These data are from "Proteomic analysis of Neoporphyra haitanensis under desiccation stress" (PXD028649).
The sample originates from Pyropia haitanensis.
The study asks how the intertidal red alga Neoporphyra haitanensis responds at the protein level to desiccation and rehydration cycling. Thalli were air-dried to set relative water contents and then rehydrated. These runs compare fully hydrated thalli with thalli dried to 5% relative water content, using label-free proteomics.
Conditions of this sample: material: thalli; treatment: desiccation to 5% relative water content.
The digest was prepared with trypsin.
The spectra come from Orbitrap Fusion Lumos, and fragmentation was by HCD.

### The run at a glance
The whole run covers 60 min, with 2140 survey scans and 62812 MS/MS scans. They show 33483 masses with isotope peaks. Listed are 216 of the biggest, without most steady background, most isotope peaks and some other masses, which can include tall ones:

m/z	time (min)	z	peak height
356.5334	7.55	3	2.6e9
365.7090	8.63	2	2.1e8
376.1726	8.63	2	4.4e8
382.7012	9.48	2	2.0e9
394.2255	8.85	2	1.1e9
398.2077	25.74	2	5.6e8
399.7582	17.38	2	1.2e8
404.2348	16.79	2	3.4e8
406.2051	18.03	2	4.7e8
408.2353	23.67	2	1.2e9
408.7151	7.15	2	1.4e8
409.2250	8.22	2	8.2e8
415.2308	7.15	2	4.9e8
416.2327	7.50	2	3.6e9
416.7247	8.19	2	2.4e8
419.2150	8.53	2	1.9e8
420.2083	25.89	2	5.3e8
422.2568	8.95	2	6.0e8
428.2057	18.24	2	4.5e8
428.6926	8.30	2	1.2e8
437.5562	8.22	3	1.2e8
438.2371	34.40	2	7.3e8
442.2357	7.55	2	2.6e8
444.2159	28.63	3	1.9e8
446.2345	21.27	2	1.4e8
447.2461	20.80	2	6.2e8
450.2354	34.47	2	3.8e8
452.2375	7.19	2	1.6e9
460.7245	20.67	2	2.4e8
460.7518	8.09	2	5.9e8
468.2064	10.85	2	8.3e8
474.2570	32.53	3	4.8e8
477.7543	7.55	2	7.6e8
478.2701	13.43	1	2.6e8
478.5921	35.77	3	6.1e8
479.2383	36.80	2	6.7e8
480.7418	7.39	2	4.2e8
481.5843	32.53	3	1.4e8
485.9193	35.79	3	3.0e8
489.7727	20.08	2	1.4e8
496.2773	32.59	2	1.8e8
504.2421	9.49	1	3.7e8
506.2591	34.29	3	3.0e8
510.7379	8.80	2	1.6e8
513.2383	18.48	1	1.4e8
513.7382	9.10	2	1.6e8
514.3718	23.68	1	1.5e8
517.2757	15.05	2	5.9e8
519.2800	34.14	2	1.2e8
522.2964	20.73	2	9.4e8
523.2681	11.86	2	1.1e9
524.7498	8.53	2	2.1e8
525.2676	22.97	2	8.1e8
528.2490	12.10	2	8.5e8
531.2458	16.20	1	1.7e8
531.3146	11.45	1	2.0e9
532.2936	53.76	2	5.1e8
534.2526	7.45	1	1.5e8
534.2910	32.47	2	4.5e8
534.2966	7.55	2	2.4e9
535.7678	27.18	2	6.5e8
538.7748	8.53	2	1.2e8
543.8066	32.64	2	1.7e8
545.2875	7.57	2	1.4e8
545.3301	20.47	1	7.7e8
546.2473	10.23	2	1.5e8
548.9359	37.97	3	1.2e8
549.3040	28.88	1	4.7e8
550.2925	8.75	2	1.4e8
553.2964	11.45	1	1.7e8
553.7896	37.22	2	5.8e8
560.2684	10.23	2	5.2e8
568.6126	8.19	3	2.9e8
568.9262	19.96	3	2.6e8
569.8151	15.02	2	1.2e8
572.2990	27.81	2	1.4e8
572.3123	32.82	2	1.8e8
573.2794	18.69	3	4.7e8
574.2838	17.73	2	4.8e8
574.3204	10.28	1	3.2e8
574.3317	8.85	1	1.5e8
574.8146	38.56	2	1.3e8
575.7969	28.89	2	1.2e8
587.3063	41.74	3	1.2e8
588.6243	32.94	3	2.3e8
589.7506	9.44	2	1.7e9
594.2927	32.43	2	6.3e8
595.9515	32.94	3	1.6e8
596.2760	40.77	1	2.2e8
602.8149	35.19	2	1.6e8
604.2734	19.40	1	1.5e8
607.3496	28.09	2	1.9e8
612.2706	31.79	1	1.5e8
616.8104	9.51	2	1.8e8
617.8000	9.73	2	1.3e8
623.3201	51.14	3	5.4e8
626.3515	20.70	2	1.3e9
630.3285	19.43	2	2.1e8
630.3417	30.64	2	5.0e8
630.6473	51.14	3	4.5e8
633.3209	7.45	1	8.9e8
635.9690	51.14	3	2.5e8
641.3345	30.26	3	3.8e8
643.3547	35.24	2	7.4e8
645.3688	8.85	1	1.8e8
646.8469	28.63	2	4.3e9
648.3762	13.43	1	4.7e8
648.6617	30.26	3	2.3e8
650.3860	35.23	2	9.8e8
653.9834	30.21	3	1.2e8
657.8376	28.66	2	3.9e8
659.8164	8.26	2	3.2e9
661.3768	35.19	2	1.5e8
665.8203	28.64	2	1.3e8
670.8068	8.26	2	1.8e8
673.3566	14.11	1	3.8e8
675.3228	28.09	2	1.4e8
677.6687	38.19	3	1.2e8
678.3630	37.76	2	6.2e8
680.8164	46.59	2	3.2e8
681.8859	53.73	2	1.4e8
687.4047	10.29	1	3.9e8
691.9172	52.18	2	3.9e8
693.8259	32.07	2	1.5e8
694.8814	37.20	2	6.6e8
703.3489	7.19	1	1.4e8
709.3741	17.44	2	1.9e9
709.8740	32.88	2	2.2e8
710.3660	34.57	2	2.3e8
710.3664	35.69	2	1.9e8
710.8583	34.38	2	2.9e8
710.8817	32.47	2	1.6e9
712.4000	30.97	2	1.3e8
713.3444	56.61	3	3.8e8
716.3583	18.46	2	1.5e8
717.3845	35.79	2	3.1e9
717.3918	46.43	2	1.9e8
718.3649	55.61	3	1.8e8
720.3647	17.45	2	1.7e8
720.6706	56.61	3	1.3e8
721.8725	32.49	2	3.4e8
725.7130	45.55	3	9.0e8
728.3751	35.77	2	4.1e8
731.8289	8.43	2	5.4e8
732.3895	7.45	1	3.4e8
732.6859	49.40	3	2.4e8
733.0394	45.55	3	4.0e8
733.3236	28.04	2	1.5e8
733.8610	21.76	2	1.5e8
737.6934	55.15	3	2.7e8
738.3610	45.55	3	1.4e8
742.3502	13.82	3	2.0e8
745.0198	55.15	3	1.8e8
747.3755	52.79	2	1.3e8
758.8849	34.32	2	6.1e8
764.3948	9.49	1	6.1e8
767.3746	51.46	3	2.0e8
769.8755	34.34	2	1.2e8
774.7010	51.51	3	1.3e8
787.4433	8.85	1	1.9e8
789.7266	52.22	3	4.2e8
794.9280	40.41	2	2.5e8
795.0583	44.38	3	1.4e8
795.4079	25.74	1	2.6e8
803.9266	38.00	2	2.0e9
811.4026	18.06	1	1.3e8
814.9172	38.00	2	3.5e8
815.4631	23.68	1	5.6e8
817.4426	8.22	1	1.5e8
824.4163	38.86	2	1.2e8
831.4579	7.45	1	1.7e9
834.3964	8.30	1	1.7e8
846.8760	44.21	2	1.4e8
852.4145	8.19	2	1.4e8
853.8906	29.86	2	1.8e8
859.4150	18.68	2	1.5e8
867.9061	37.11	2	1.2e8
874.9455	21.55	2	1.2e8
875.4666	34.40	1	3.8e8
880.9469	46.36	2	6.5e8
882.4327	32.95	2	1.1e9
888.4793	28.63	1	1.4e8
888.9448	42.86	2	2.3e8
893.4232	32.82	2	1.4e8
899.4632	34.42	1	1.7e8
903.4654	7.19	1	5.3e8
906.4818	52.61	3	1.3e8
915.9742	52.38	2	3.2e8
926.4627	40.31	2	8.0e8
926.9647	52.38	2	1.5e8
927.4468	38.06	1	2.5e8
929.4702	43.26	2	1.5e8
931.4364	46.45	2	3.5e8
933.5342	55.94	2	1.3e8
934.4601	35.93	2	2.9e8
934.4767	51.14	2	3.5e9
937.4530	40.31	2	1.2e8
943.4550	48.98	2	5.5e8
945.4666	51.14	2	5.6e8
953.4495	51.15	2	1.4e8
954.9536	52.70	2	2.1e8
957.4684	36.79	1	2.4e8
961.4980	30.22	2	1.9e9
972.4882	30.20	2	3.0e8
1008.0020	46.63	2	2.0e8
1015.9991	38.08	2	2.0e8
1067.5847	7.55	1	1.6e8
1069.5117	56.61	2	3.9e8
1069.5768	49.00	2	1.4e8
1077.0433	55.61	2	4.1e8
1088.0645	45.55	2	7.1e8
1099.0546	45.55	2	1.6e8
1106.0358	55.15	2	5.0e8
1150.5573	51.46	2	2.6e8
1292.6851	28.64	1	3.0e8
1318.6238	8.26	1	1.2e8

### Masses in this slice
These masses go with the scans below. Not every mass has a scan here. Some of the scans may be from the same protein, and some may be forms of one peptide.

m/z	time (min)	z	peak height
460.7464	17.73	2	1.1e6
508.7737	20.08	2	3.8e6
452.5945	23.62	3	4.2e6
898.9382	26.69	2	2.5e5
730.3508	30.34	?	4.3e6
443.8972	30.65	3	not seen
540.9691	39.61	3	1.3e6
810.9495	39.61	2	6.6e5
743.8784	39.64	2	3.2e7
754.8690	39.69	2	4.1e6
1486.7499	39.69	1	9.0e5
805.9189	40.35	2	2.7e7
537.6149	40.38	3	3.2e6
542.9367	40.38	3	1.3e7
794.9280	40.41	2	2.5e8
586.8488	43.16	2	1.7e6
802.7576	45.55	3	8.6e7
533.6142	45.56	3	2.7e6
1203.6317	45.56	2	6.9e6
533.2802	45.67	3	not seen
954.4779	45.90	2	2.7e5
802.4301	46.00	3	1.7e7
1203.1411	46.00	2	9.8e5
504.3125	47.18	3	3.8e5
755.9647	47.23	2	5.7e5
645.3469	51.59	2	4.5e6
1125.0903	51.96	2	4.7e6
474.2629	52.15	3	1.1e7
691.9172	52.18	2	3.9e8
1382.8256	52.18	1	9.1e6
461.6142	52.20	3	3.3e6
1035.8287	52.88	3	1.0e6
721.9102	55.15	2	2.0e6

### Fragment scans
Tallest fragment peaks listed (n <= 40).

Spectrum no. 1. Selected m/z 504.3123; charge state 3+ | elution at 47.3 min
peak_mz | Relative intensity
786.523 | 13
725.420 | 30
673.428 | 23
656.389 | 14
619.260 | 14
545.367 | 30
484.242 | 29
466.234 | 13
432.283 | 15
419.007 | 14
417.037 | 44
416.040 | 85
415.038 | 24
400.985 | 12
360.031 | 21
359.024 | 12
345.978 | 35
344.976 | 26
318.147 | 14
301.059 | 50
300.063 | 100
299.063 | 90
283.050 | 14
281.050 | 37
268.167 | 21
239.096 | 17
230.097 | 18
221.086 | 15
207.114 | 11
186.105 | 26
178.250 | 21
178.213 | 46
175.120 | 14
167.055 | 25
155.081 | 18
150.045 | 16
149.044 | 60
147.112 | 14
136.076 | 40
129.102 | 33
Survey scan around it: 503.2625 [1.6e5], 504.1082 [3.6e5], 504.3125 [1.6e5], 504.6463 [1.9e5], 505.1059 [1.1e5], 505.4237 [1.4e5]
Plausible peptides:
  KIPGLTDLQIATLK [90%]
Protein: Photosystem II extrinsic protein U, chloroplastic (psbU, C0HJG3, Pyropia yezoensis)
Fragment ions: 129.102 (y(1)-H2O) | 147.112 (y(1)) | 432.283 (y(4)) | 545.367 (y(5)) | 673.428 (y(6)) | 725.420 (b(7))

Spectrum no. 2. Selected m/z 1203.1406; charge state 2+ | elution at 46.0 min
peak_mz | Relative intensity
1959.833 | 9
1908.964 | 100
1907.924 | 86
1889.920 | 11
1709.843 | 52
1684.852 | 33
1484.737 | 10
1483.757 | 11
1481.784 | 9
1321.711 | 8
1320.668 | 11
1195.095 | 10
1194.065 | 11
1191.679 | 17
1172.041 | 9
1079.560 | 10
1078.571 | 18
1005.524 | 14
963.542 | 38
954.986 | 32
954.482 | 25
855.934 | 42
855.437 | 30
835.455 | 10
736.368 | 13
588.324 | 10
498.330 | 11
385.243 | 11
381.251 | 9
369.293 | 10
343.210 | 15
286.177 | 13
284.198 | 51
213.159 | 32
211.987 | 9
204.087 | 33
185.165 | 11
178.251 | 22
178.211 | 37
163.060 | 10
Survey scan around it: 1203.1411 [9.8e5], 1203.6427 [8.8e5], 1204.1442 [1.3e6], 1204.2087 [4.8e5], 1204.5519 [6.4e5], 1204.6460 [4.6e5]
Plausible peptides:
  LVALTPTPEYELDKVNNGLYR [99%]
Protein: Photosystem II extrinsic protein U, chloroplastic (psbU, C0HJG3, Pyropia yezoensis)
Fragment ions: 185.165 (a(2)) | 213.159 (b(2)) | 284.198 (b(3)) | 286.177 (ALT internal) | 385.243 (VALT internal) | 498.330 (b(5)) | 736.368 (y(6)) | 835.455 (y(7)) | 855.437 (y(14)++) | 855.934 (y(14)++ iso1) | 954.482 (y(16)++) | 954.986 (y(16)++ iso1) | 963.542 (y(8)) | 1078.571 (y(9)) | 1320.668 (y(11)) | 1483.757 (y(12)) | 1709.843 (y(14)) | 1889.920 (y(16)-H2O) | 1907.924 (y(16))

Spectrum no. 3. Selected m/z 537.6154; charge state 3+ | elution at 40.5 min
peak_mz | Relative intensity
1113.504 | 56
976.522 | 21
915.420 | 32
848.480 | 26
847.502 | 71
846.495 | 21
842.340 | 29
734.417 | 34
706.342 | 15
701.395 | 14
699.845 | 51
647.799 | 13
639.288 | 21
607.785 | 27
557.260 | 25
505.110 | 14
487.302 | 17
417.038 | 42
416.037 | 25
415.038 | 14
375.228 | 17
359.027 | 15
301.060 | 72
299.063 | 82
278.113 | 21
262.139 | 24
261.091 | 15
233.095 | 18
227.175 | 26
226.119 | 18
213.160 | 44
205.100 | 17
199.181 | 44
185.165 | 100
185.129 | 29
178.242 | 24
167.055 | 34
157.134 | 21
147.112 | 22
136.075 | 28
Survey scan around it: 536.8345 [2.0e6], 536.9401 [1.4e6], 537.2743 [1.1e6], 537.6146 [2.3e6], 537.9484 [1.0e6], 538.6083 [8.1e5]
Against scan 2, this peptide measures about 794.44 Da lighter. The peaks in common include that scan's b(2). Shifted by that mass, divided by the ion's charge: that scan's y(14) to 915.420 (y(7) here), y(16) to 1113.504 (y(9) here), y(16)++ to 557.260 (y(9)++ here).
Plausible peptides:
  LVALTPTPEYELDK + a sodium ion in place of a proton (+21.982 Da) (site open) [90%]
Protein: Photosystem II extrinsic protein U, chloroplastic (psbU, C0HJG3, Pyropia yezoensis)
Fragment ions: 136.075 (imm(Y)) | 147.112 (y(1)) | 185.165 (a(2)) | 213.160 (b(2)) | 262.139 (y(2)) | 375.228 (y(3)) | 557.260 (y(9)++) | 607.785 (y(10)++) | 699.845 (y(12)++) | 915.420 (y(7)) | 1113.504 (y(9))

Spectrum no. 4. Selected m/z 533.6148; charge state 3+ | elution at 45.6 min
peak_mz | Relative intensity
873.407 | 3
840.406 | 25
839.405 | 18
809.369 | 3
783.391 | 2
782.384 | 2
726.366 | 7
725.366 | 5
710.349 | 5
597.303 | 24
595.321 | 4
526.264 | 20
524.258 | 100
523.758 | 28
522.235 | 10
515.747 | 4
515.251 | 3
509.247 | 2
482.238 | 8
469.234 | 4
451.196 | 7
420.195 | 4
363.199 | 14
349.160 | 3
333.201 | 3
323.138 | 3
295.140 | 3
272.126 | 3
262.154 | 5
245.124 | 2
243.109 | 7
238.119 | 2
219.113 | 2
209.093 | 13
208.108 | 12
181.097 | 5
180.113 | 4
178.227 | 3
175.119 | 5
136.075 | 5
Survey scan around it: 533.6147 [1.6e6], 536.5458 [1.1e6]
Plausible peptides:
  LLAAEGVAYDIGSYR isolated at M+1 [90%]
Protein: Uncharacterized protein (I4F81_001410, A0ACC3BLI4, Pyropia yezoensis)
Fragment ions: 136.075 (imm(Y)) | 175.119 (y(1)) | 482.238 (y(4)) | 595.321 (y(5)) | 710.349 (y(6)) | 873.407 (y(7))

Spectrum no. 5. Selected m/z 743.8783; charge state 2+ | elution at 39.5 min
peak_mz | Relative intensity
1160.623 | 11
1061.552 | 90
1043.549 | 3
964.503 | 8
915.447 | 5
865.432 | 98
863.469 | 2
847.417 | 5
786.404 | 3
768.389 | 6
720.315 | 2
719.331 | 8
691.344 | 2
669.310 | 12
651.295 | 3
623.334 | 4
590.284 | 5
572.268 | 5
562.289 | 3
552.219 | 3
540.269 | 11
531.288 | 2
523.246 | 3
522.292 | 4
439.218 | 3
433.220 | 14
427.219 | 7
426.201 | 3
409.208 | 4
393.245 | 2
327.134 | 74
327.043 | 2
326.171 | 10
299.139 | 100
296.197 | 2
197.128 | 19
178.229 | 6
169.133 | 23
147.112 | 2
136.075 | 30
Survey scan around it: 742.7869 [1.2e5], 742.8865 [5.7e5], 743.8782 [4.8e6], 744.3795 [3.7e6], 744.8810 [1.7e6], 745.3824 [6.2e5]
Plausible peptides:
  YYVPVPVETYEK [99%]
Protein: Uncharacterized protein (I4F81_000088, A0ACC3BI90, Pyropia yezoensis)
Fragment ions: 136.075 (imm(Y)) | 147.112 (y(1)) | 169.133 (VP-CO internal) | 197.128 (VP internal) | 296.197 (VPV internal) | 299.139 (a(2)) | 326.171 (PVE internal) | 327.134 (b(2)) | 426.201 (b(3)) | 427.219 (PVET internal) | 433.220 (y(7)++) | 439.218 (y(3)) | 522.292 (PVPVE internal) | 531.288 (y(9)++) | 540.269 (y(4)) | 590.284 (PVETY internal) | 651.295 (y(5)-H2O) | 669.310 (y(5)) | 719.331 (PVETYE internal) | 768.389 (y(6)) | 847.417 (y(7)-H2O) | 865.432 (y(7)) | 964.503 (y(8)) | 1043.549 (y(9)-H2O) | 1061.552 (y(9)) | 1160.623 (y(10))

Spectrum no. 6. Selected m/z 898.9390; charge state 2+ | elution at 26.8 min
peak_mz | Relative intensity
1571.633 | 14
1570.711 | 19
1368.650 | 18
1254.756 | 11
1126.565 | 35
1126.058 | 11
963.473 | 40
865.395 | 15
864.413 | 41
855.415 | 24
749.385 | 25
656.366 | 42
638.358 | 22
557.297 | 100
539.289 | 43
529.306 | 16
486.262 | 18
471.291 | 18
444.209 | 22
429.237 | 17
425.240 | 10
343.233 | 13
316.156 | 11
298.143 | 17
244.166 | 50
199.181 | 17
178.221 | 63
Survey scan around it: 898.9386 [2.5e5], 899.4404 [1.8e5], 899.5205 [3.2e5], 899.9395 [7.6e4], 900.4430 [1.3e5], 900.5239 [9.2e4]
Plausible peptides:
  LLDSGGQYVDGTTDVTR [90%]
Protein: Uncharacterized protein (I4F81_000303, A0ACC3BJE9, Pyropia yezoensis)
Fragment ions: 199.181 (a(2)) | 429.237 (b(4)) | 486.262 (b(5)) | 749.385 (y(7)) | 864.413 (y(8)) | 1368.650 (y(13)) | 1570.711 (y(15))

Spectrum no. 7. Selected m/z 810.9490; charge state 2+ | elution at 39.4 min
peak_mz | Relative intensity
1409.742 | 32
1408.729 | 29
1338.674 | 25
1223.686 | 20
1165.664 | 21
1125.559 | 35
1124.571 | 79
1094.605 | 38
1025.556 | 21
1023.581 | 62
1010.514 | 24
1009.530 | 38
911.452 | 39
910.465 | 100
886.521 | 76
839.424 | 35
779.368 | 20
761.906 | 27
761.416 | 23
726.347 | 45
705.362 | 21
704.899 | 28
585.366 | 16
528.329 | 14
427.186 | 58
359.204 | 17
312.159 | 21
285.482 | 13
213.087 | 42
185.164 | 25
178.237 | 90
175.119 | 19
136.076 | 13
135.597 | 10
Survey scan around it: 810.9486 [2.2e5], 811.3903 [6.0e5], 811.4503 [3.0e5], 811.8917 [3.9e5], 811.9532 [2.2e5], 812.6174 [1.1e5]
Plausible peptides:
  VLGGEAAHGMLILSPR [99%]
Protein: Uncharacterized protein (I4F81_001410, A0ACC3BLI4, Pyropia yezoensis)
Fragment ions: 175.119 (y(1)) | 185.164 (a(2)) | 359.204 (y(3)) | 585.366 (y(5)) | 761.416 (y(15)++) | 886.521 (y(8)) | 1023.581 (y(9)) | 1094.605 (y(10)) | 1165.664 (y(11)) | 1408.729 (y(14)) | 1409.742 (y(14) iso1)

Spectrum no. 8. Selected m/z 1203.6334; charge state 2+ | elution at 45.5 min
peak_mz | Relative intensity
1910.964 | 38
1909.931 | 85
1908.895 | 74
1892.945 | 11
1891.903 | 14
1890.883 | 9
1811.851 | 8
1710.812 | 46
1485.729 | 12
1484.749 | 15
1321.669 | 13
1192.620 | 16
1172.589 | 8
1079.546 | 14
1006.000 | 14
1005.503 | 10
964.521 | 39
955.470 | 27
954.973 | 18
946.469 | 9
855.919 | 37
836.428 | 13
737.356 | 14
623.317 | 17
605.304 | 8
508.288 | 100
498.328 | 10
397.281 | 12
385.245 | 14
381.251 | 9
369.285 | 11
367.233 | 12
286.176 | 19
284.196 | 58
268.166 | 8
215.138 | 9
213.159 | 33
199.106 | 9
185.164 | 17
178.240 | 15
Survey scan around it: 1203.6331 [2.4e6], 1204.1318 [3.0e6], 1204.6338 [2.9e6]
Against scan 2, this peptide measures about 0.99 Da heavier. Recurring here: that scan's b(2), b(3) and b(5). Shifted by that mass: that scan's y(6) to 737.356, y(7) to 836.428, y(8) to 964.521, y(9) to 1079.546, y(11) to 1321.669.
Plausible peptides:
  LVALTPTPEYELDKVNN(deam)GLYR [99%]
Protein: Photosystem II extrinsic protein U, chloroplastic (psbU, C0HJG3, Pyropia yezoensis)
Fragment ions: 185.164 (a(2)) | 199.106 (TP internal) | 213.159 (b(2)) | 215.138 (LT internal) | 268.166 (ALT-H2O internal) | 284.196 (b(3)) | 286.176 (ALT internal) | 369.285 (a(4)) | 385.245 (VALT internal) | 397.281 (b(4)) | 498.328 (b(5)) | 508.288 (y(4)) | 623.317 (y(5)) | 737.356 (y(6)) | 836.428 (y(7)) | 855.919 (y(14)++) | 946.469 (y(16)-NH3++) | 954.973 (y(16)++) | 955.470 (y(16)++ iso1) | 964.521 (y(8)) | 1005.503 (y(17)++) | 1006.000 (y(17)++ iso1) | 1079.546 (y(9)) | 1192.620 (y(10)) | 1321.669 (y(11)) | 1484.749 (y(12)) | 1710.812 (y(14)) | 1891.903 (y(16)-NH3)

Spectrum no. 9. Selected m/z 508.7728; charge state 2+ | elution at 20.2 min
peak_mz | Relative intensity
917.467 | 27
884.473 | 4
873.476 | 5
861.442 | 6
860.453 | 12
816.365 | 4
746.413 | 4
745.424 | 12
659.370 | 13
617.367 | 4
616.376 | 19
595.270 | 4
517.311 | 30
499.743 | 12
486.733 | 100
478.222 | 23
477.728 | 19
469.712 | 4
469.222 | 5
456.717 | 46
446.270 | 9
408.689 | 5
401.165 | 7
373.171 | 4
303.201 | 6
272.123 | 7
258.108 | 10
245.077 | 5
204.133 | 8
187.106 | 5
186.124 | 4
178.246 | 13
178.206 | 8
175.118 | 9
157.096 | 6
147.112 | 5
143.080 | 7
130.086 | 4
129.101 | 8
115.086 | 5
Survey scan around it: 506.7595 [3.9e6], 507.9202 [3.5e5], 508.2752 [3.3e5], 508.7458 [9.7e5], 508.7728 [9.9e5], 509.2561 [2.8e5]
Plausible peptides:
  VGDEVASALR [99%]
Protein: Uncharacterized protein (I4F81_000303, A0ACC3BJE9, Pyropia yezoensis)
Fragment ions: 129.101 (a(2)) | 157.096 (b(2)) | 175.118 (y(1)) | 272.123 (b(3)) | 373.171 (a(4)) | 401.165 (b(4)) | 446.270 (y(4)) | 517.311 (y(5)) | 616.376 (y(6)) | 745.424 (y(7)) | 860.453 (y(8)) | 917.467 (y(9))

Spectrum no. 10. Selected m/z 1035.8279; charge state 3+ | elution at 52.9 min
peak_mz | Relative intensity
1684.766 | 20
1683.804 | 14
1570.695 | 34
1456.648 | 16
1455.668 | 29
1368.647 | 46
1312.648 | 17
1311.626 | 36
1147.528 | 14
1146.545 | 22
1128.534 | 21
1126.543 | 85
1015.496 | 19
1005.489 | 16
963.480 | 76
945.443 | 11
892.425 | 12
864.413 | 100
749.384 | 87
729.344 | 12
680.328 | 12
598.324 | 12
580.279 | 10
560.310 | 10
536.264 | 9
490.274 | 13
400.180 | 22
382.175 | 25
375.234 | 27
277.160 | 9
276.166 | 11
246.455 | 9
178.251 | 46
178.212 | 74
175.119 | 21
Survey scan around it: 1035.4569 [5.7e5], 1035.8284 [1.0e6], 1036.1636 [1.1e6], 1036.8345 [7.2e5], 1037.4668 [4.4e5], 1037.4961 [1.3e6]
Against scan 6, this peptide measures about 1308.60 Da heavier. Shared peaks include that scan's y(7), y(8), y(13) and y(15).
Plausible peptides:
  AGSTTPVTTAQMYLLDSGGQYVDGTTDVTR [90%]
Protein: Uncharacterized protein (I4F81_000303, A0ACC3BJE9, Pyropia yezoensis)
Fragment ions: 175.119 (y(1)) | 276.166 (y(2)) | 375.234 (y(3)) | 400.180 (b(5)-H2O) | 598.324 (PVTTAQ internal) | 749.384 (y(7)) | 864.413 (y(8)) | 963.480 (y(9)) | 1015.496 (b(11)) | 1126.543 (y(10)) | 1128.534 (b(12)-H2O) | 1146.545 (b(12)) | 1311.626 (y(12)) | 1368.647 (y(13)) | 1455.668 (y(14)) | 1570.695 (y(15)) | 1683.804 (y(16))

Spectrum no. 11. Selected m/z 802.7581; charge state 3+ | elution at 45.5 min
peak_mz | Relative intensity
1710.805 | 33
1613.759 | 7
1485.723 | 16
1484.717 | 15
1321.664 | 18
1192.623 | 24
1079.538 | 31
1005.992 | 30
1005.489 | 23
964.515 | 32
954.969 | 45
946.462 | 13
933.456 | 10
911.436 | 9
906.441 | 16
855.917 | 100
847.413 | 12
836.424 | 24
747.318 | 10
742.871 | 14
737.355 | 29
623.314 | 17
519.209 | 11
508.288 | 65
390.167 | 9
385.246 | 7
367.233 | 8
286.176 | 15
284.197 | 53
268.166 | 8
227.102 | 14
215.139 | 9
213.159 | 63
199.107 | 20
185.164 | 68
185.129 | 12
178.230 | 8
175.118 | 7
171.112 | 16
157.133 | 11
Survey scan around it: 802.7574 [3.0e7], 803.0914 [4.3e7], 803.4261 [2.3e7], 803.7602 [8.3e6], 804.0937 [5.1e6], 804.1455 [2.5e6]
Same neutral mass as scan 8, at another charge and at about the same time. Recurring here: that scan's y(9), y(10), y(11), y(12), y(14), y(14)++, y(16)++ and y(17)++.
Plausible peptides:
  LVALTPTPEYELDKVNN(deam)GLYR [99%]
Protein: Photosystem II extrinsic protein U, chloroplastic (psbU, C0HJG3, Pyropia yezoensis)
Fragment ions: 157.133 (AL-CO internal) | 171.112 (VA internal) | 175.118 (y(1)) | 185.129 (AL internal) | 185.164 (a(2)) | 199.107 (TP internal) | 213.159 (b(2)) | 215.139 (LT internal) | 227.102 (PE internal) | 268.166 (ALT-H2O internal) | 284.197 (b(3)) | 286.176 (ALT internal) | 385.246 (VALT internal) | 390.167 (PEY internal) | 508.288 (y(4)) | 519.209 (PEYE internal) | 623.314 (y(5)) | 737.355 (y(6)) | 742.871 (y(12)++) | 747.318 (PEYELD internal) | 836.424 (y(7)) | 847.413 (y(14)-NH3++) | 855.917 (y(14)++) | 906.441 (y(15)++) | 946.462 (y(16)-NH3++) | 954.969 (y(16)++) | 964.515 (y(8)) | 1005.489 (y(17)++) | 1005.992 (y(17)++ iso1) | 1079.538 (y(9)) | 1192.623 (y(10)) | 1321.664 (y(11)) | 1484.717 (y(12)) | 1485.723 (y(12) iso1) | 1613.759 (y(13)) | 1710.805 (y(14))

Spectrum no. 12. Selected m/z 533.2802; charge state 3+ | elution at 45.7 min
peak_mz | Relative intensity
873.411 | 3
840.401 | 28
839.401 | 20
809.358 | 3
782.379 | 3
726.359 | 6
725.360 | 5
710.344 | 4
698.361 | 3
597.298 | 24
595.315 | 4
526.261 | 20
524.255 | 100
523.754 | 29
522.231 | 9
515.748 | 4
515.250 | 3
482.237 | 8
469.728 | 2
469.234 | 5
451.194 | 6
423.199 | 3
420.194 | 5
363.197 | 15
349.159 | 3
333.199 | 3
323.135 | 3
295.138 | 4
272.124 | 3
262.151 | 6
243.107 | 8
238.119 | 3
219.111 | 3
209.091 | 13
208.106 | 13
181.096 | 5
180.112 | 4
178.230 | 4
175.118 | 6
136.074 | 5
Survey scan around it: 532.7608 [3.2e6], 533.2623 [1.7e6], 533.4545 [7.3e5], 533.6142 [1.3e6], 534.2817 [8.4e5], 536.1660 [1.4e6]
Plausible peptides:
  LLAAEGVAYDIGSYR [90%]
Protein: Uncharacterized protein (I4F81_001410, A0ACC3BLI4, Pyropia yezoensis)
Fragment ions: 136.074 (imm(Y)) | 175.118 (y(1)) | 482.237 (y(4)) | 595.315 (y(5)) | 710.344 (y(6)) | 873.411 (y(7))

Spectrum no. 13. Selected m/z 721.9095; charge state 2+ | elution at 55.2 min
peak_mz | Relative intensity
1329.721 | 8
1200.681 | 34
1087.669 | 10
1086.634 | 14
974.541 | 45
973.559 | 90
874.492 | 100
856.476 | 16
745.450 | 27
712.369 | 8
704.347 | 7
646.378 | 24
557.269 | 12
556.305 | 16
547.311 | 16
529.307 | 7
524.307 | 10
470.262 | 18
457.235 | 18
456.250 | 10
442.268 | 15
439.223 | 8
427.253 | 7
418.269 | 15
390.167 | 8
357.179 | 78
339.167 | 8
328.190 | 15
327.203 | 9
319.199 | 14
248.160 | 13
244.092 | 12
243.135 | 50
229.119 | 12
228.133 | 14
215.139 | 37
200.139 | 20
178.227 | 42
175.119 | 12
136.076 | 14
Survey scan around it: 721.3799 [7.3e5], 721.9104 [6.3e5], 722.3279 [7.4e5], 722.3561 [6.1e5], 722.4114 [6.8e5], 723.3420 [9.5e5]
Plausible peptides:
  IENLVEVVEVATK [99%]
Protein: Uncharacterized protein (I4F81_000303, A0ACC3BJE9, Pyropia yezoensis)
Fragment ions: 200.139 (NL-CO internal) | 215.139 (a(2)) | 228.133 (NL internal) | 229.119 (VE internal) | 243.135 (b(2)) | 244.092 (EN internal) | 248.160 (y(2)) | 319.199 (y(3)) | 327.203 (NLV internal) | 328.190 (VEV internal) | 339.167 (b(3)-H2O) | 357.179 (b(3)) | 418.269 (y(4)) | 427.253 (VEVV internal) | 442.268 (a(4)) | 456.250 (ENLV internal) | 470.262 (b(4)) | 529.307 (y(5)-H2O) | 547.311 (y(5)) | 646.378 (y(6)) | 745.450 (y(7)) | 856.476 (y(8)-H2O) | 874.492 (y(8)) | 973.559 (y(9)) | 1086.634 (y(10)) | 1200.681 (y(11)) | 1329.721 (y(12))

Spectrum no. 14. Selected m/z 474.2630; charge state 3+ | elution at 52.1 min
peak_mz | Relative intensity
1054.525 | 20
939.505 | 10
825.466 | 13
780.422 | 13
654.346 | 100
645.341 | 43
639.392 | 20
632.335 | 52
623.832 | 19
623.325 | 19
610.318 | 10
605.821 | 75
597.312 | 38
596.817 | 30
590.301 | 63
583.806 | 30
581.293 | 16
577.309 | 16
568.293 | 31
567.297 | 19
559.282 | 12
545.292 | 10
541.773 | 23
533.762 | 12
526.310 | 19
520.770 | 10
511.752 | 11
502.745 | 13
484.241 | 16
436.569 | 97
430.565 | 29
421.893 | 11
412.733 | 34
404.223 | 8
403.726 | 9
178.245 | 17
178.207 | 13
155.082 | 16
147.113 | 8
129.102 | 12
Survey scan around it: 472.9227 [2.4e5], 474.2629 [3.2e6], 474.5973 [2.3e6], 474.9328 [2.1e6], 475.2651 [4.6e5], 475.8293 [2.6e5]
Plausible peptides:
  IPGLTDLQIATLK with a calcium ion in place of two protons (+37.947 Da); the site is not settled [40%]
Protein: Photosystem II extrinsic protein U, chloroplastic (psbU, C0HJG3, Pyropia yezoensis), if the peptide is right
Fragment ions: 129.102 (y(1)-H2O) | 147.113 (y(1)) | 436.569 (y(12)+++) | 520.770 (y(9)++) | 577.309 (y(10)++) | 596.817 (y(11)-H2O++) | 597.312 (y(11)-NH3++) | 605.821 (y(11)++) | 645.341 (y(12)-H2O++) | 654.346 (y(12)++)

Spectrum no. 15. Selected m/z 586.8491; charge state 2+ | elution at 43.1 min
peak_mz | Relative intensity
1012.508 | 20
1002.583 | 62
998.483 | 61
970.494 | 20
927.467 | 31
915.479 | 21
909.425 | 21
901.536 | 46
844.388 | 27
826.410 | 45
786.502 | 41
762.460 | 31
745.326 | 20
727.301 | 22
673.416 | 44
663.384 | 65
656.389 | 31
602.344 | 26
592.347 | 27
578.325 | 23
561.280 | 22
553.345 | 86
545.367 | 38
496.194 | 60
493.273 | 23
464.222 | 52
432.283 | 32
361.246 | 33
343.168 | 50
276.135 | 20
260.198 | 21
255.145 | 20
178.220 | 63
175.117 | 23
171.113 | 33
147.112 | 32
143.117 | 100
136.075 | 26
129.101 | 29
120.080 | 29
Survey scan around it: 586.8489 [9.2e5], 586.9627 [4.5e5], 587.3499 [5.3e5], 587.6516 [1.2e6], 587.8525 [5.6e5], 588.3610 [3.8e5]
Against scan 1, this peptide measures about 338.23 Da lighter. Shared peaks include scan 1's y(1), y(4), y(5) and y(6).
Plausible peptides:
  GLTDLQIATLK [99%]
Protein: Photosystem II extrinsic protein U, chloroplastic (psbU, C0HJG3, Pyropia yezoensis)
Fragment ions: 129.101 (y(1)-H2O) | 143.117 (a(2)) | 147.112 (y(1)) | 171.113 (b(2)) | 260.198 (y(2)) | 361.246 (y(3)) | 432.283 (y(4)) | 493.273 (y(9)-NH3++) | 545.367 (y(5)) | 578.325 (parent-NH3++) | 656.389 (y(6)-NH3) | 673.416 (y(6)) | 786.502 (y(7)) | 901.536 (y(8)) | 1002.583 (y(9))

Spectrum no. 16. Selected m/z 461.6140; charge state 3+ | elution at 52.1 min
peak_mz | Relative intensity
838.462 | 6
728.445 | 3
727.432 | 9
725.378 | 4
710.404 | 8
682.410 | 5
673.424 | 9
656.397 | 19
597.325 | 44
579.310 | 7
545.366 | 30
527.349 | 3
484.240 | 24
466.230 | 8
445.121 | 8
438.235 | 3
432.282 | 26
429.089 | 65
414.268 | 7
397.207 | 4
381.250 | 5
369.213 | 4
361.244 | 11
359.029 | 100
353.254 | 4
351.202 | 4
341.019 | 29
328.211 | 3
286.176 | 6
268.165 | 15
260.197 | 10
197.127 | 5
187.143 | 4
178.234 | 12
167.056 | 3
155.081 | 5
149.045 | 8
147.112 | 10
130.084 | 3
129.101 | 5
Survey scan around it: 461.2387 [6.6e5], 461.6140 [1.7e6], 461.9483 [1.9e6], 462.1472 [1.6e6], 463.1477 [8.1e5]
Compared with scan 1, the neutral mass is about 128.09 Da lighter. Recurring here: scan 1's y(1), y(4), y(5) and y(6). Shifted by that mass: scan 1's b(7) to 597.325 (b(6) here).
Plausible peptides:
  IPGLTDLQIATLK [99%]
Protein: Photosystem II extrinsic protein U, chloroplastic (psbU, C0HJG3, Pyropia yezoensis)
Fragment ions: 129.101 (y(1)-H2O) | 130.084 (y(1)-NH3) | 147.112 (y(1)) | 155.081 (PG internal) | 260.197 (y(2)) | 268.165 (b(3)) | 286.176 (IAT internal) | 328.211 (y(6)-H2O++) | 353.254 (a(4)) | 361.244 (y(3)) | 369.213 (PGLT internal) | 381.250 (b(4)) | 414.268 (y(4)-H2O) | 432.282 (y(4)) | 484.240 (PGLTD internal) | 545.366 (y(5)) | 579.310 (b(6)-H2O) | 597.325 (b(6)) | 656.397 (y(6)-NH3) | 673.424 (y(6)) | 682.410 (a(7)) | 710.404 (b(7)) | 838.462 (b(8))

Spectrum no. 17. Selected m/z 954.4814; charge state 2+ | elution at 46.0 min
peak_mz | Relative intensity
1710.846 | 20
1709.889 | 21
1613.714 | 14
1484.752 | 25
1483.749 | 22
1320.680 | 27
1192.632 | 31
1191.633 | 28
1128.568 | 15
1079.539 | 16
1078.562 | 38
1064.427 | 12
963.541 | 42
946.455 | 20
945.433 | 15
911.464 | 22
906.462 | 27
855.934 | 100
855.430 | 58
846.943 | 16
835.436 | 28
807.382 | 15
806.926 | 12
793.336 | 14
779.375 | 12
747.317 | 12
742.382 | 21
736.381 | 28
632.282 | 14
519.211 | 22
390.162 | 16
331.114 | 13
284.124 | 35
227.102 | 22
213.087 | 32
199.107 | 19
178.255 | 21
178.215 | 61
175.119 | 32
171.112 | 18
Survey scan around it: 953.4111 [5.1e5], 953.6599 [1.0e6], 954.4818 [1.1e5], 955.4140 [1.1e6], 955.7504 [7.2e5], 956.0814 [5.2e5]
Relative to scan 2, the neutral mass is about 497.32 Da lighter. The peaks in common include scan 2's y(6), y(7), y(8), y(9), y(11), y(12) and y(14)++.
Plausible peptides:
  PTPEYELDKVNNGLYR [99%]
Protein: Photosystem II extrinsic protein U, chloroplastic (psbU, C0HJG3, Pyropia yezoensis)
Fragment ions: 171.112 (a(2)) | 175.119 (y(1)) | 199.107 (b(2)) | 519.211 (PEYE internal) | 736.381 (y(6)) | 742.382 (y(12)++) | 747.317 (PEYELD internal) | 835.436 (y(7)) | 855.430 (y(14)++) | 855.934 (y(14)++ iso1) | 945.433 (b(8)) | 963.541 (y(8)) | 1078.562 (y(9)) | 1191.633 (y(10)) | 1192.632 (y(10) iso1) | 1320.680 (y(11)) | 1483.749 (y(12)) | 1484.752 (y(12) iso1)

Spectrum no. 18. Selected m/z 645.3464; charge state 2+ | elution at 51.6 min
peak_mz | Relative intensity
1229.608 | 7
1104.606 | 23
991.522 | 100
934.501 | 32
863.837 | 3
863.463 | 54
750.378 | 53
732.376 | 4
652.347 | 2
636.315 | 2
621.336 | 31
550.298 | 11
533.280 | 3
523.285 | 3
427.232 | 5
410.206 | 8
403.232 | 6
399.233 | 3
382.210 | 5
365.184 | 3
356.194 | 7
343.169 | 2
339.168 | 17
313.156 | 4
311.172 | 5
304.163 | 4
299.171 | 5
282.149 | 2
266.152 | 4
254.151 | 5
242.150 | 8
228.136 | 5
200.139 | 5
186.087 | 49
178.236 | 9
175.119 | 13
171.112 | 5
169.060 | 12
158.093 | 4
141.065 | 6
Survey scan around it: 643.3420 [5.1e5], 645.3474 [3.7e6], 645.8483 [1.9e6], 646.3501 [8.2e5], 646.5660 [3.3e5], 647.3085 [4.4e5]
Plausible peptides:
  ANLGALEAFVER [99%]
Protein: Uncharacterized protein (I4F81_001410, A0ACC3BLI4, Pyropia yezoensis)
Fragment ions: 158.093 (a(2)) | 169.060 (b(2)-NH3) | 171.112 (LG internal) | 175.119 (y(1)) | 186.087 (b(2)) | 200.139 (NL-CO internal) | 228.136 (NL internal) | 242.150 (LGA internal) | 282.149 (b(3)-NH3) | 299.171 (b(3)) | 304.163 (y(2)) | 339.168 (b(4)-NH3) | 356.194 (b(4)) | 399.233 (a(5)) | 403.232 (y(3)) | 410.206 (b(5)-NH3) | 427.232 (b(5)) | 523.285 (b(6)-NH3) | 550.298 (y(4)) | 621.336 (y(5)) | 732.376 (y(6)-H2O) | 750.378 (y(6)) | 863.463 (y(7)) | 934.501 (y(8)) | 991.522 (y(9)) | 1104.606 (y(10))

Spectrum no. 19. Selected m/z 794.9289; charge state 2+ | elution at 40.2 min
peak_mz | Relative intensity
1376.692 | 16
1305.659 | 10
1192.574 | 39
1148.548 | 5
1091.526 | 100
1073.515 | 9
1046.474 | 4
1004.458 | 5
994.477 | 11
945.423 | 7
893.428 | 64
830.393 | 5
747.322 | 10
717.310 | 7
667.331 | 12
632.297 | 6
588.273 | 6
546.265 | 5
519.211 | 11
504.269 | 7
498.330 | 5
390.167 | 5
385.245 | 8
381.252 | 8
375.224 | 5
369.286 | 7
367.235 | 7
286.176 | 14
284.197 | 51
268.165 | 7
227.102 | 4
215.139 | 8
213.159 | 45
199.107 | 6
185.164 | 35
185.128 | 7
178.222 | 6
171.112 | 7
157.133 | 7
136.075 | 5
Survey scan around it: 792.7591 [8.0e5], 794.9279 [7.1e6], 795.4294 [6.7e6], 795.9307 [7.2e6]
Compared with scan 3, this peptide measures about 21.98 Da lighter. Shared peaks include scan 3's b(2) and y(3). Shifted by that mass, divided by the ion's charge: that scan's y(7) to 893.428, y(9) to 1091.526, y(9)++ to 546.265.
Plausible peptides:
  LVALTPTPEYELDK [99%]
Protein: Photosystem II extrinsic protein U, chloroplastic (psbU, C0HJG3, Pyropia yezoensis)
Fragment ions: 136.075 (imm(Y)) | 157.133 (AL-CO internal) | 171.112 (VA internal) | 185.128 (AL internal) | 185.164 (a(2)) | 199.107 (TP internal) | 213.159 (b(2)) | 215.139 (LT internal) | 227.102 (PE internal) | 268.165 (ALT-H2O internal) | 284.197 (b(3)) | 286.176 (ALT internal) | 375.224 (y(3)) | 385.245 (VALT internal) | 390.167 (PEY internal) | 498.330 (b(5)) | 504.269 (y(4)) | 519.211 (PEYE internal) | 546.265 (y(9)++) | 588.273 (y(10)-NH3++) | 632.297 (PEYEL internal) | 667.331 (y(5)) | 717.310 (PTPEYE internal) | 747.322 (PEYELD internal) | 893.428 (y(7)) | 994.477 (y(8)) | 1073.515 (y(9)-H2O) | 1091.526 (y(9)) | 1192.574 (y(10)) | 1305.659 (y(11)) | 1376.692 (y(12))

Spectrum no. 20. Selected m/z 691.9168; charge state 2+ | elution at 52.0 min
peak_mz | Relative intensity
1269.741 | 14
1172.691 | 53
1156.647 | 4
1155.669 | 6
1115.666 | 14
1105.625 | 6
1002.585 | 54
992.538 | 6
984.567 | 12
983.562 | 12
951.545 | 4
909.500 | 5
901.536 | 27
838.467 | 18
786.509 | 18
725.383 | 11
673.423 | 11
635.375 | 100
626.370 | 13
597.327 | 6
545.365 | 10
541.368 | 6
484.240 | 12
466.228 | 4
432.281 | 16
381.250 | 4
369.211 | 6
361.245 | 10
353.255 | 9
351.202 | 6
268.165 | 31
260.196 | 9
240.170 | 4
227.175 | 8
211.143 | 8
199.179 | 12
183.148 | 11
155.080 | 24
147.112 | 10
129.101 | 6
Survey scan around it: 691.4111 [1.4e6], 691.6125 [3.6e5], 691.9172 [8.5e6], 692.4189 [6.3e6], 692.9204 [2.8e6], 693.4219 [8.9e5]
Same neutral mass as scan 16, at another charge and at about the same time. Recurring here: that scan's b(6), b(8), y(1), y(2), y(3), y(4), y(5) and y(6).
Plausible peptides:
  IPGLTDLQIATLK [99%]
Protein: Photosystem II extrinsic protein U, chloroplastic (psbU, C0HJG3, Pyropia yezoensis)
Fragment ions: 129.101 (y(1)-H2O) | 147.112 (y(1)) | 155.080 (PG internal) | 183.148 (a(2)) | 211.143 (b(2)) | 240.170 (a(3)) | 260.196 (y(2)) | 268.165 (b(3)) | 353.255 (a(4)) | 361.245 (y(3)) | 369.211 (PGLT internal) | 381.250 (b(4)) | 432.281 (y(4)) | 484.240 (PGLTD internal) | 545.365 (y(5)) | 597.327 (b(6)) | 626.370 (y(12)-H2O++) | 635.375 (y(12)++) | 673.423 (y(6)) | 786.509 (y(7)) | 838.467 (b(8)) | 901.536 (y(8)) | 951.545 (b(9)) | 984.567 (y(9)-H2O) | 1002.585 (y(9)) | 1105.625 (b(11)-H2O) | 1115.666 (y(10)) | 1155.669 (y(11)-NH3) | 1172.691 (y(11)) | 1269.741 (y(12))

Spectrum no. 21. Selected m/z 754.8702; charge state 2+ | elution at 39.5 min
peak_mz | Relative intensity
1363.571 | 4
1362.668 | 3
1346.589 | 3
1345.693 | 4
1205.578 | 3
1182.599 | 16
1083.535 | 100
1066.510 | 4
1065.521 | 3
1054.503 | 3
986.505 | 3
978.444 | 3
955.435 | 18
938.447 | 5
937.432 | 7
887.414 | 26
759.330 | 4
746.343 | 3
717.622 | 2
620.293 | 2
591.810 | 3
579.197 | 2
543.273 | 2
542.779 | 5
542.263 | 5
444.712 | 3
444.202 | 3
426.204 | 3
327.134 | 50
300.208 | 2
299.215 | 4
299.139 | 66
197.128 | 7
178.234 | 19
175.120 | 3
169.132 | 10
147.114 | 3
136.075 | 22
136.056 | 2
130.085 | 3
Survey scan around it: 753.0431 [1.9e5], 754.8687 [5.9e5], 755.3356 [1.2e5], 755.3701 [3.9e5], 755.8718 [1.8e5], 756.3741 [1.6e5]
Plausible peptides:
  YYVPVPVETYEK plus a sodium ion in place of a proton (+21.982 Da), site not determined [40%]
Protein: Uncharacterized protein (I4F81_000088, A0ACC3BI90, Pyropia yezoensis), if the peptide is right
Fragment ions: 130.085 (y(1)-NH3) | 136.075 (imm(Y)) | 147.114 (y(1)) | 169.132 (VP-CO internal) | 197.128 (VP internal) | 299.139 (a(2)) | 327.134 (b(2)) | 426.204 (b(3)) | 444.202 (y(7)++) | 542.263 (y(9)++) | 591.810 (y(10)++) | 746.343 (parent-NH3++) | 887.414 (y(7)) | 1065.521 (y(9)-H2O) | 1066.510 (y(9)-NH3) | 1083.535 (y(9)) | 1182.599 (y(10))

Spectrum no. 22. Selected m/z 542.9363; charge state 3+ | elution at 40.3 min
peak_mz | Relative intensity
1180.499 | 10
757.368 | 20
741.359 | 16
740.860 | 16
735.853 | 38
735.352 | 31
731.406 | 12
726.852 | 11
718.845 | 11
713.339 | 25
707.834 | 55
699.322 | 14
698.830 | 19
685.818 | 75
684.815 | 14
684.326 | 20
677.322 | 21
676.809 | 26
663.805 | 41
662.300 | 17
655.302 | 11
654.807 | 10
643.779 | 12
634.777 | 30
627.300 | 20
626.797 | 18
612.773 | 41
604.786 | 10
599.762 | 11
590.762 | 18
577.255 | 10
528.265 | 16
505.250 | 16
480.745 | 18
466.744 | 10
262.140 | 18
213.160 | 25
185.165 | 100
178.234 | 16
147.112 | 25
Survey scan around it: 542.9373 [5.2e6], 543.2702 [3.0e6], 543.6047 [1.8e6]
Plausible peptides: unknown

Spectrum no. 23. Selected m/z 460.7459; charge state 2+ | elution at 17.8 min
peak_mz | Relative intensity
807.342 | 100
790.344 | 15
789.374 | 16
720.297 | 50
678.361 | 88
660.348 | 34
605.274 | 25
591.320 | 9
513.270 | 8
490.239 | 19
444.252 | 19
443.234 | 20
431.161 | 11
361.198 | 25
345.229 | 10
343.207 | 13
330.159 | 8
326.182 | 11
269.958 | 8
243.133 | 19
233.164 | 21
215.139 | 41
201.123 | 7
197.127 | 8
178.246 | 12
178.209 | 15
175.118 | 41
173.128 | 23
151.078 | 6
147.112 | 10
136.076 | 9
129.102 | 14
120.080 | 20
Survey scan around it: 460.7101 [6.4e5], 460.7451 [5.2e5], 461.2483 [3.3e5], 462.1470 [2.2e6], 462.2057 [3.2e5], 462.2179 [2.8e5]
Plausible peptides:
  LESFTPAR [99%]
Protein: Uncharacterized protein (I4F81_001410, A0ACC3BLI4, Pyropia yezoensis)
Fragment ions: 120.080 (imm(F)) | 175.118 (y(1)) | 215.139 (a(2)) | 243.133 (b(2)) | 326.182 (y(3)-NH3) | 330.159 (b(3)) | 343.207 (y(3)) | 444.252 (y(4)) | 591.320 (y(5)) | 660.348 (y(6)-H2O) | 678.361 (y(6)) | 789.374 (y(7)-H2O)

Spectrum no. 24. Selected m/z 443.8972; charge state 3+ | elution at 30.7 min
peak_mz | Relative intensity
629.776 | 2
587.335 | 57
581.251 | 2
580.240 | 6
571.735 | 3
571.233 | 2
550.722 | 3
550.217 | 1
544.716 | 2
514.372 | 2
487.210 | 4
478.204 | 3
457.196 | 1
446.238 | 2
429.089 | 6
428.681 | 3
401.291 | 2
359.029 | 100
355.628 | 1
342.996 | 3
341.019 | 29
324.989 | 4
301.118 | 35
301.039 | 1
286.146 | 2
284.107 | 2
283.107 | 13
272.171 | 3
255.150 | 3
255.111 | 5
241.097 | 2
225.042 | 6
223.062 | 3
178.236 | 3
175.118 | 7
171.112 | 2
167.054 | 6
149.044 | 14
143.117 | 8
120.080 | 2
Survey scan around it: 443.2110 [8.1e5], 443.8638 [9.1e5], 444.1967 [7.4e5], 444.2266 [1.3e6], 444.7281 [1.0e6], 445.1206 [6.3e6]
Plausible peptides: none found

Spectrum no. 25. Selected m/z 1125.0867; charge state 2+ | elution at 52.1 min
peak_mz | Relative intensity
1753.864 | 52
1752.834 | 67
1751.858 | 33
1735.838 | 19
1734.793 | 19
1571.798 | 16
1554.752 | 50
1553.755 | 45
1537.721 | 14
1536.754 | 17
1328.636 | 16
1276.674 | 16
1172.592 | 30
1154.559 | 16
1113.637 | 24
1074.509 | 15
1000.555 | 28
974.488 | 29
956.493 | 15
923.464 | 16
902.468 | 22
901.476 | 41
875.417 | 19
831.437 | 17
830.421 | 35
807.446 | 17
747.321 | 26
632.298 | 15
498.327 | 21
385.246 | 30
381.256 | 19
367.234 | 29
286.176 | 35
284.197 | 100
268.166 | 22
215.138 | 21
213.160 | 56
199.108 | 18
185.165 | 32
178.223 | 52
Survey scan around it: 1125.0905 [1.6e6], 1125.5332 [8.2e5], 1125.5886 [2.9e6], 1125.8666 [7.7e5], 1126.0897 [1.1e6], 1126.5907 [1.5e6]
Compared with scan 2, this peptide measures about 156.11 Da lighter. Shared peaks include that scan's b(2), b(3) and b(5). Shifted by that mass: scan 2's y(8) to 807.446 (y(7) here), y(14) to 1553.755 (y(13) here).
Plausible peptides:
  LVALTPTPEYELDKVNNGLY [75%]
Protein: Photosystem II extrinsic protein U, chloroplastic (psbU, C0HJG3, Pyropia yezoensis), if the peptide is right
Fragment ions: 185.165 (a(2)) | 213.160 (b(2)) | 268.166 (ALT-H2O internal) | 284.197 (b(3)) | 286.176 (ALT internal) | 385.246 (VALT internal) | 498.327 (b(5)) | 632.298 (PEYEL internal) | 747.321 (PEYELD internal) | 807.446 (y(7)) | 974.488 (y(17)-H2O++) | 1553.755 (y(13)) | 1554.752 (y(13) iso1) | 1751.858 (y(15))

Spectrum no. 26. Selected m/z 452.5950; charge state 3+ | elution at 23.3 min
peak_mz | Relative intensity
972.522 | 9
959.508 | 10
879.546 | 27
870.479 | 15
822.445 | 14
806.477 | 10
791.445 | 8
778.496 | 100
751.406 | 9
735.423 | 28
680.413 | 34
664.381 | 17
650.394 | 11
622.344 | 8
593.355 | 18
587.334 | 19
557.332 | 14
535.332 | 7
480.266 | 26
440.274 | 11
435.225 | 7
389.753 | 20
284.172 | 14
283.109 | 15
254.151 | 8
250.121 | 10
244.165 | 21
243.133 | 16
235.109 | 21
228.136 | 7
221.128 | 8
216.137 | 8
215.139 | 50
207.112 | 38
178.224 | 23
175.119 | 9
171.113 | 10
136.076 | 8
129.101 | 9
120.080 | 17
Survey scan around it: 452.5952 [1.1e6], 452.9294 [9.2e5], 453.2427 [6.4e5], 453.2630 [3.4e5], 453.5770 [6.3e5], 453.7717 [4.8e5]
Against scan 23, the neutral mass is about 435.29 Da heavier. Recurring here: that scan's b(2). Shifted by that mass: scan 23's y(3) to 778.496 (y(7) here), y(4) to 879.546 (y(8) here).
Plausible peptides:
  LESFTPARPLPK [80%]
Protein: Uncharacterized protein (I4F81_001410, A0ACC3BLI4, Pyropia yezoensis), if the peptide is right
Fragment ions: 120.080 (imm(F)) | 129.101 (y(1)-H2O) | 215.139 (a(2)) | 243.133 (b(2)) | 244.165 (y(2)) | 389.753 (y(7)++) | 440.274 (y(8)++) | 557.332 (y(10)++) | 778.496 (y(7)) | 879.546 (y(8))

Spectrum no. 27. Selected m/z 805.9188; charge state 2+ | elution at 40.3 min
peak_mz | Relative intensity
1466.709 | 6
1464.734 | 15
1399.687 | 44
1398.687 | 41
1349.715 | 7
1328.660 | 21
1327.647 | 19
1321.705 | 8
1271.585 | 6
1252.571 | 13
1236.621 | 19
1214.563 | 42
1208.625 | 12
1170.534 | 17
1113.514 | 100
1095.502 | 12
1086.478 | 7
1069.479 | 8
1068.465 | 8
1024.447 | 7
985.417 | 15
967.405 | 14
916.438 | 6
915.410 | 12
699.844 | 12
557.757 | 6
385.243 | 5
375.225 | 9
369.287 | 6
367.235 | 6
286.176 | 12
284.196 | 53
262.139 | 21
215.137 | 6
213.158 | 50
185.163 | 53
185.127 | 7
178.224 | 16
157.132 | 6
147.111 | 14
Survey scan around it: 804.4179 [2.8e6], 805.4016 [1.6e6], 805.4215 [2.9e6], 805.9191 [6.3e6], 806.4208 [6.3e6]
Same neutral mass as scan 3, in a different charge state and at about the same time. Shared peaks include that scan's b(2), y(1), y(2), y(3), y(7), y(9) and y(12)++.
Plausible peptides:
  LVALTPTPEYELDK and a sodium ion in place of a proton (+21.982 Da), position not fixed by the fragments [90%]
Protein: Photosystem II extrinsic protein U, chloroplastic (psbU, C0HJG3, Pyropia yezoensis)
Fragment ions: 147.111 (y(1)) | 185.163 (a(2)) | 213.158 (b(2)) | 262.139 (y(2)) | 284.196 (b(3)) | 286.176 (ALT internal) | 375.225 (y(3)) | 699.844 (y(12)++) | 915.410 (y(7)) | 1095.502 (y(9)-H2O) | 1113.514 (y(9)) | 1208.625 (a(11)) | 1214.563 (y(10)) | 1236.621 (b(11)) | 1321.705 (a(12)) | 1327.647 (y(11)) | 1328.660 (y(11) iso1) | 1349.715 (b(12)) | 1398.687 (y(12)) | 1399.687 (y(12) iso1) | 1464.734 (b(13))

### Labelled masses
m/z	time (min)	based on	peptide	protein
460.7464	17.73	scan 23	LESFTPAR	Uncharacterized protein (A0ACC3BLI4)
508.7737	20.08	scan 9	VGDEVASALR	Uncharacterized protein (A0ACC3BJE9)
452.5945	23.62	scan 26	LESFTPARPLPK (uncertain)	Uncharacterized protein (A0ACC3BLI4), if the peptide is right
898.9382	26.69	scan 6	LLDSGGQYVDGTTDVTR	Uncharacterized protein (A0ACC3BJE9)
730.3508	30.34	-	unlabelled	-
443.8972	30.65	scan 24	unlabelled	-
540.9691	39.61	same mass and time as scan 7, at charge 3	VLGGEAAHGMLILSPR	Uncharacterized protein (A0ACC3BLI4)
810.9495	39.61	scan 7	VLGGEAAHGMLILSPR	Uncharacterized protein (A0ACC3BLI4)
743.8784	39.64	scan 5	YYVPVPVETYEK	Uncharacterized protein (A0ACC3BI90)
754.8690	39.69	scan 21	YYVPVPVETYEK with a sodium ion in place of a proton (+21.982 Da); the site is not settled (only a guess)	Uncharacterized protein (A0ACC3BI90), if the peptide is right
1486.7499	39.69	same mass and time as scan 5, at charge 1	YYVPVPVETYEK	Uncharacterized protein (A0ACC3BI90)
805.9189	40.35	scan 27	LVALTPTPEYELDK and a sodium ion in place of a proton (+21.982 Da), position not fixed by the fragments	psbU
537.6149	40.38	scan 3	LVALTPTPEYELDK and a sodium ion in place of a proton (+21.982 Da), position not fixed by the fragments	psbU
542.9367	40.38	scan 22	unlabelled	-
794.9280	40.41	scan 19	LVALTPTPEYELDK	psbU
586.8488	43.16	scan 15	GLTDLQIATLK	psbU
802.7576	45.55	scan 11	LVALTPTPEYELDKVNN(deam)GLYR	psbU
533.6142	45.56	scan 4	LLAAEGVAYDIGSYR isolated at M+1	Uncharacterized protein (A0ACC3BLI4)
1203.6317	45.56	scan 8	LVALTPTPEYELDKVNN(deam)GLYR	psbU
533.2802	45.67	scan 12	LLAAEGVAYDIGSYR	Uncharacterized protein (A0ACC3BLI4)
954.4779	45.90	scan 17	PTPEYELDKVNNGLYR	psbU
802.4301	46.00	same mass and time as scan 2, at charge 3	LVALTPTPEYELDKVNNGLYR	psbU
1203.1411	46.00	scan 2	LVALTPTPEYELDKVNNGLYR	psbU
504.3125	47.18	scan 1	KIPGLTDLQIATLK	psbU
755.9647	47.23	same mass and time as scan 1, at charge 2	KIPGLTDLQIATLK	psbU
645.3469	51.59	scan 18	ANLGALEAFVER	Uncharacterized protein (A0ACC3BLI4)
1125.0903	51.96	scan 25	LVALTPTPEYELDKVNNGLY (uncertain)	psbU, if the peptide is right
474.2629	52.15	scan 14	IPGLTDLQIATLK with a calcium ion in place of two protons (+37.947 Da) (unlocalised) (only a guess)	psbU, if the peptide is right
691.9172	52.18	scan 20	IPGLTDLQIATLK	psbU
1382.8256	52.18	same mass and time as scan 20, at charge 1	IPGLTDLQIATLK	psbU
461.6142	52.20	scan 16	IPGLTDLQIATLK	psbU
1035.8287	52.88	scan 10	AGSTTPVTTAQMYLLDSGGQYVDGTTDVTR	Uncharacterized protein (A0ACC3BJE9)
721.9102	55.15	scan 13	IENLVEVVEVATK	Uncharacterized protein (A0ACC3BJE9)

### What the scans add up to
- Scans 1, 2, 3, 8, 11, 15, 16, 17, 19, 20 and 27: 6 peptides of Photosystem II extrinsic protein U, chloroplastic (psbU, C0HJG3, Pyropia yezoensis). These scans cover residues 113-126 and 132-152 of its 152 residues. Scans 14 and 25 may belong here too.
- Scans 4, 7, 12, 18 and 23: 4 peptides of Uncharacterized protein (I4F81_001410, A0ACC3BLI4, Pyropia yezoensis). These scans cover residues 262-277, 282-289, 346-357 and 393-407 of its 441 residues. Scan 26 may belong here too.
- Scans 6, 9, 10 and 13: 4 peptides of Uncharacterized protein (I4F81_000303, A0ACC3BJE9, Pyropia yezoensis). These scans cover residues 131-140, 292-321 and 431-443 of its 517 residues.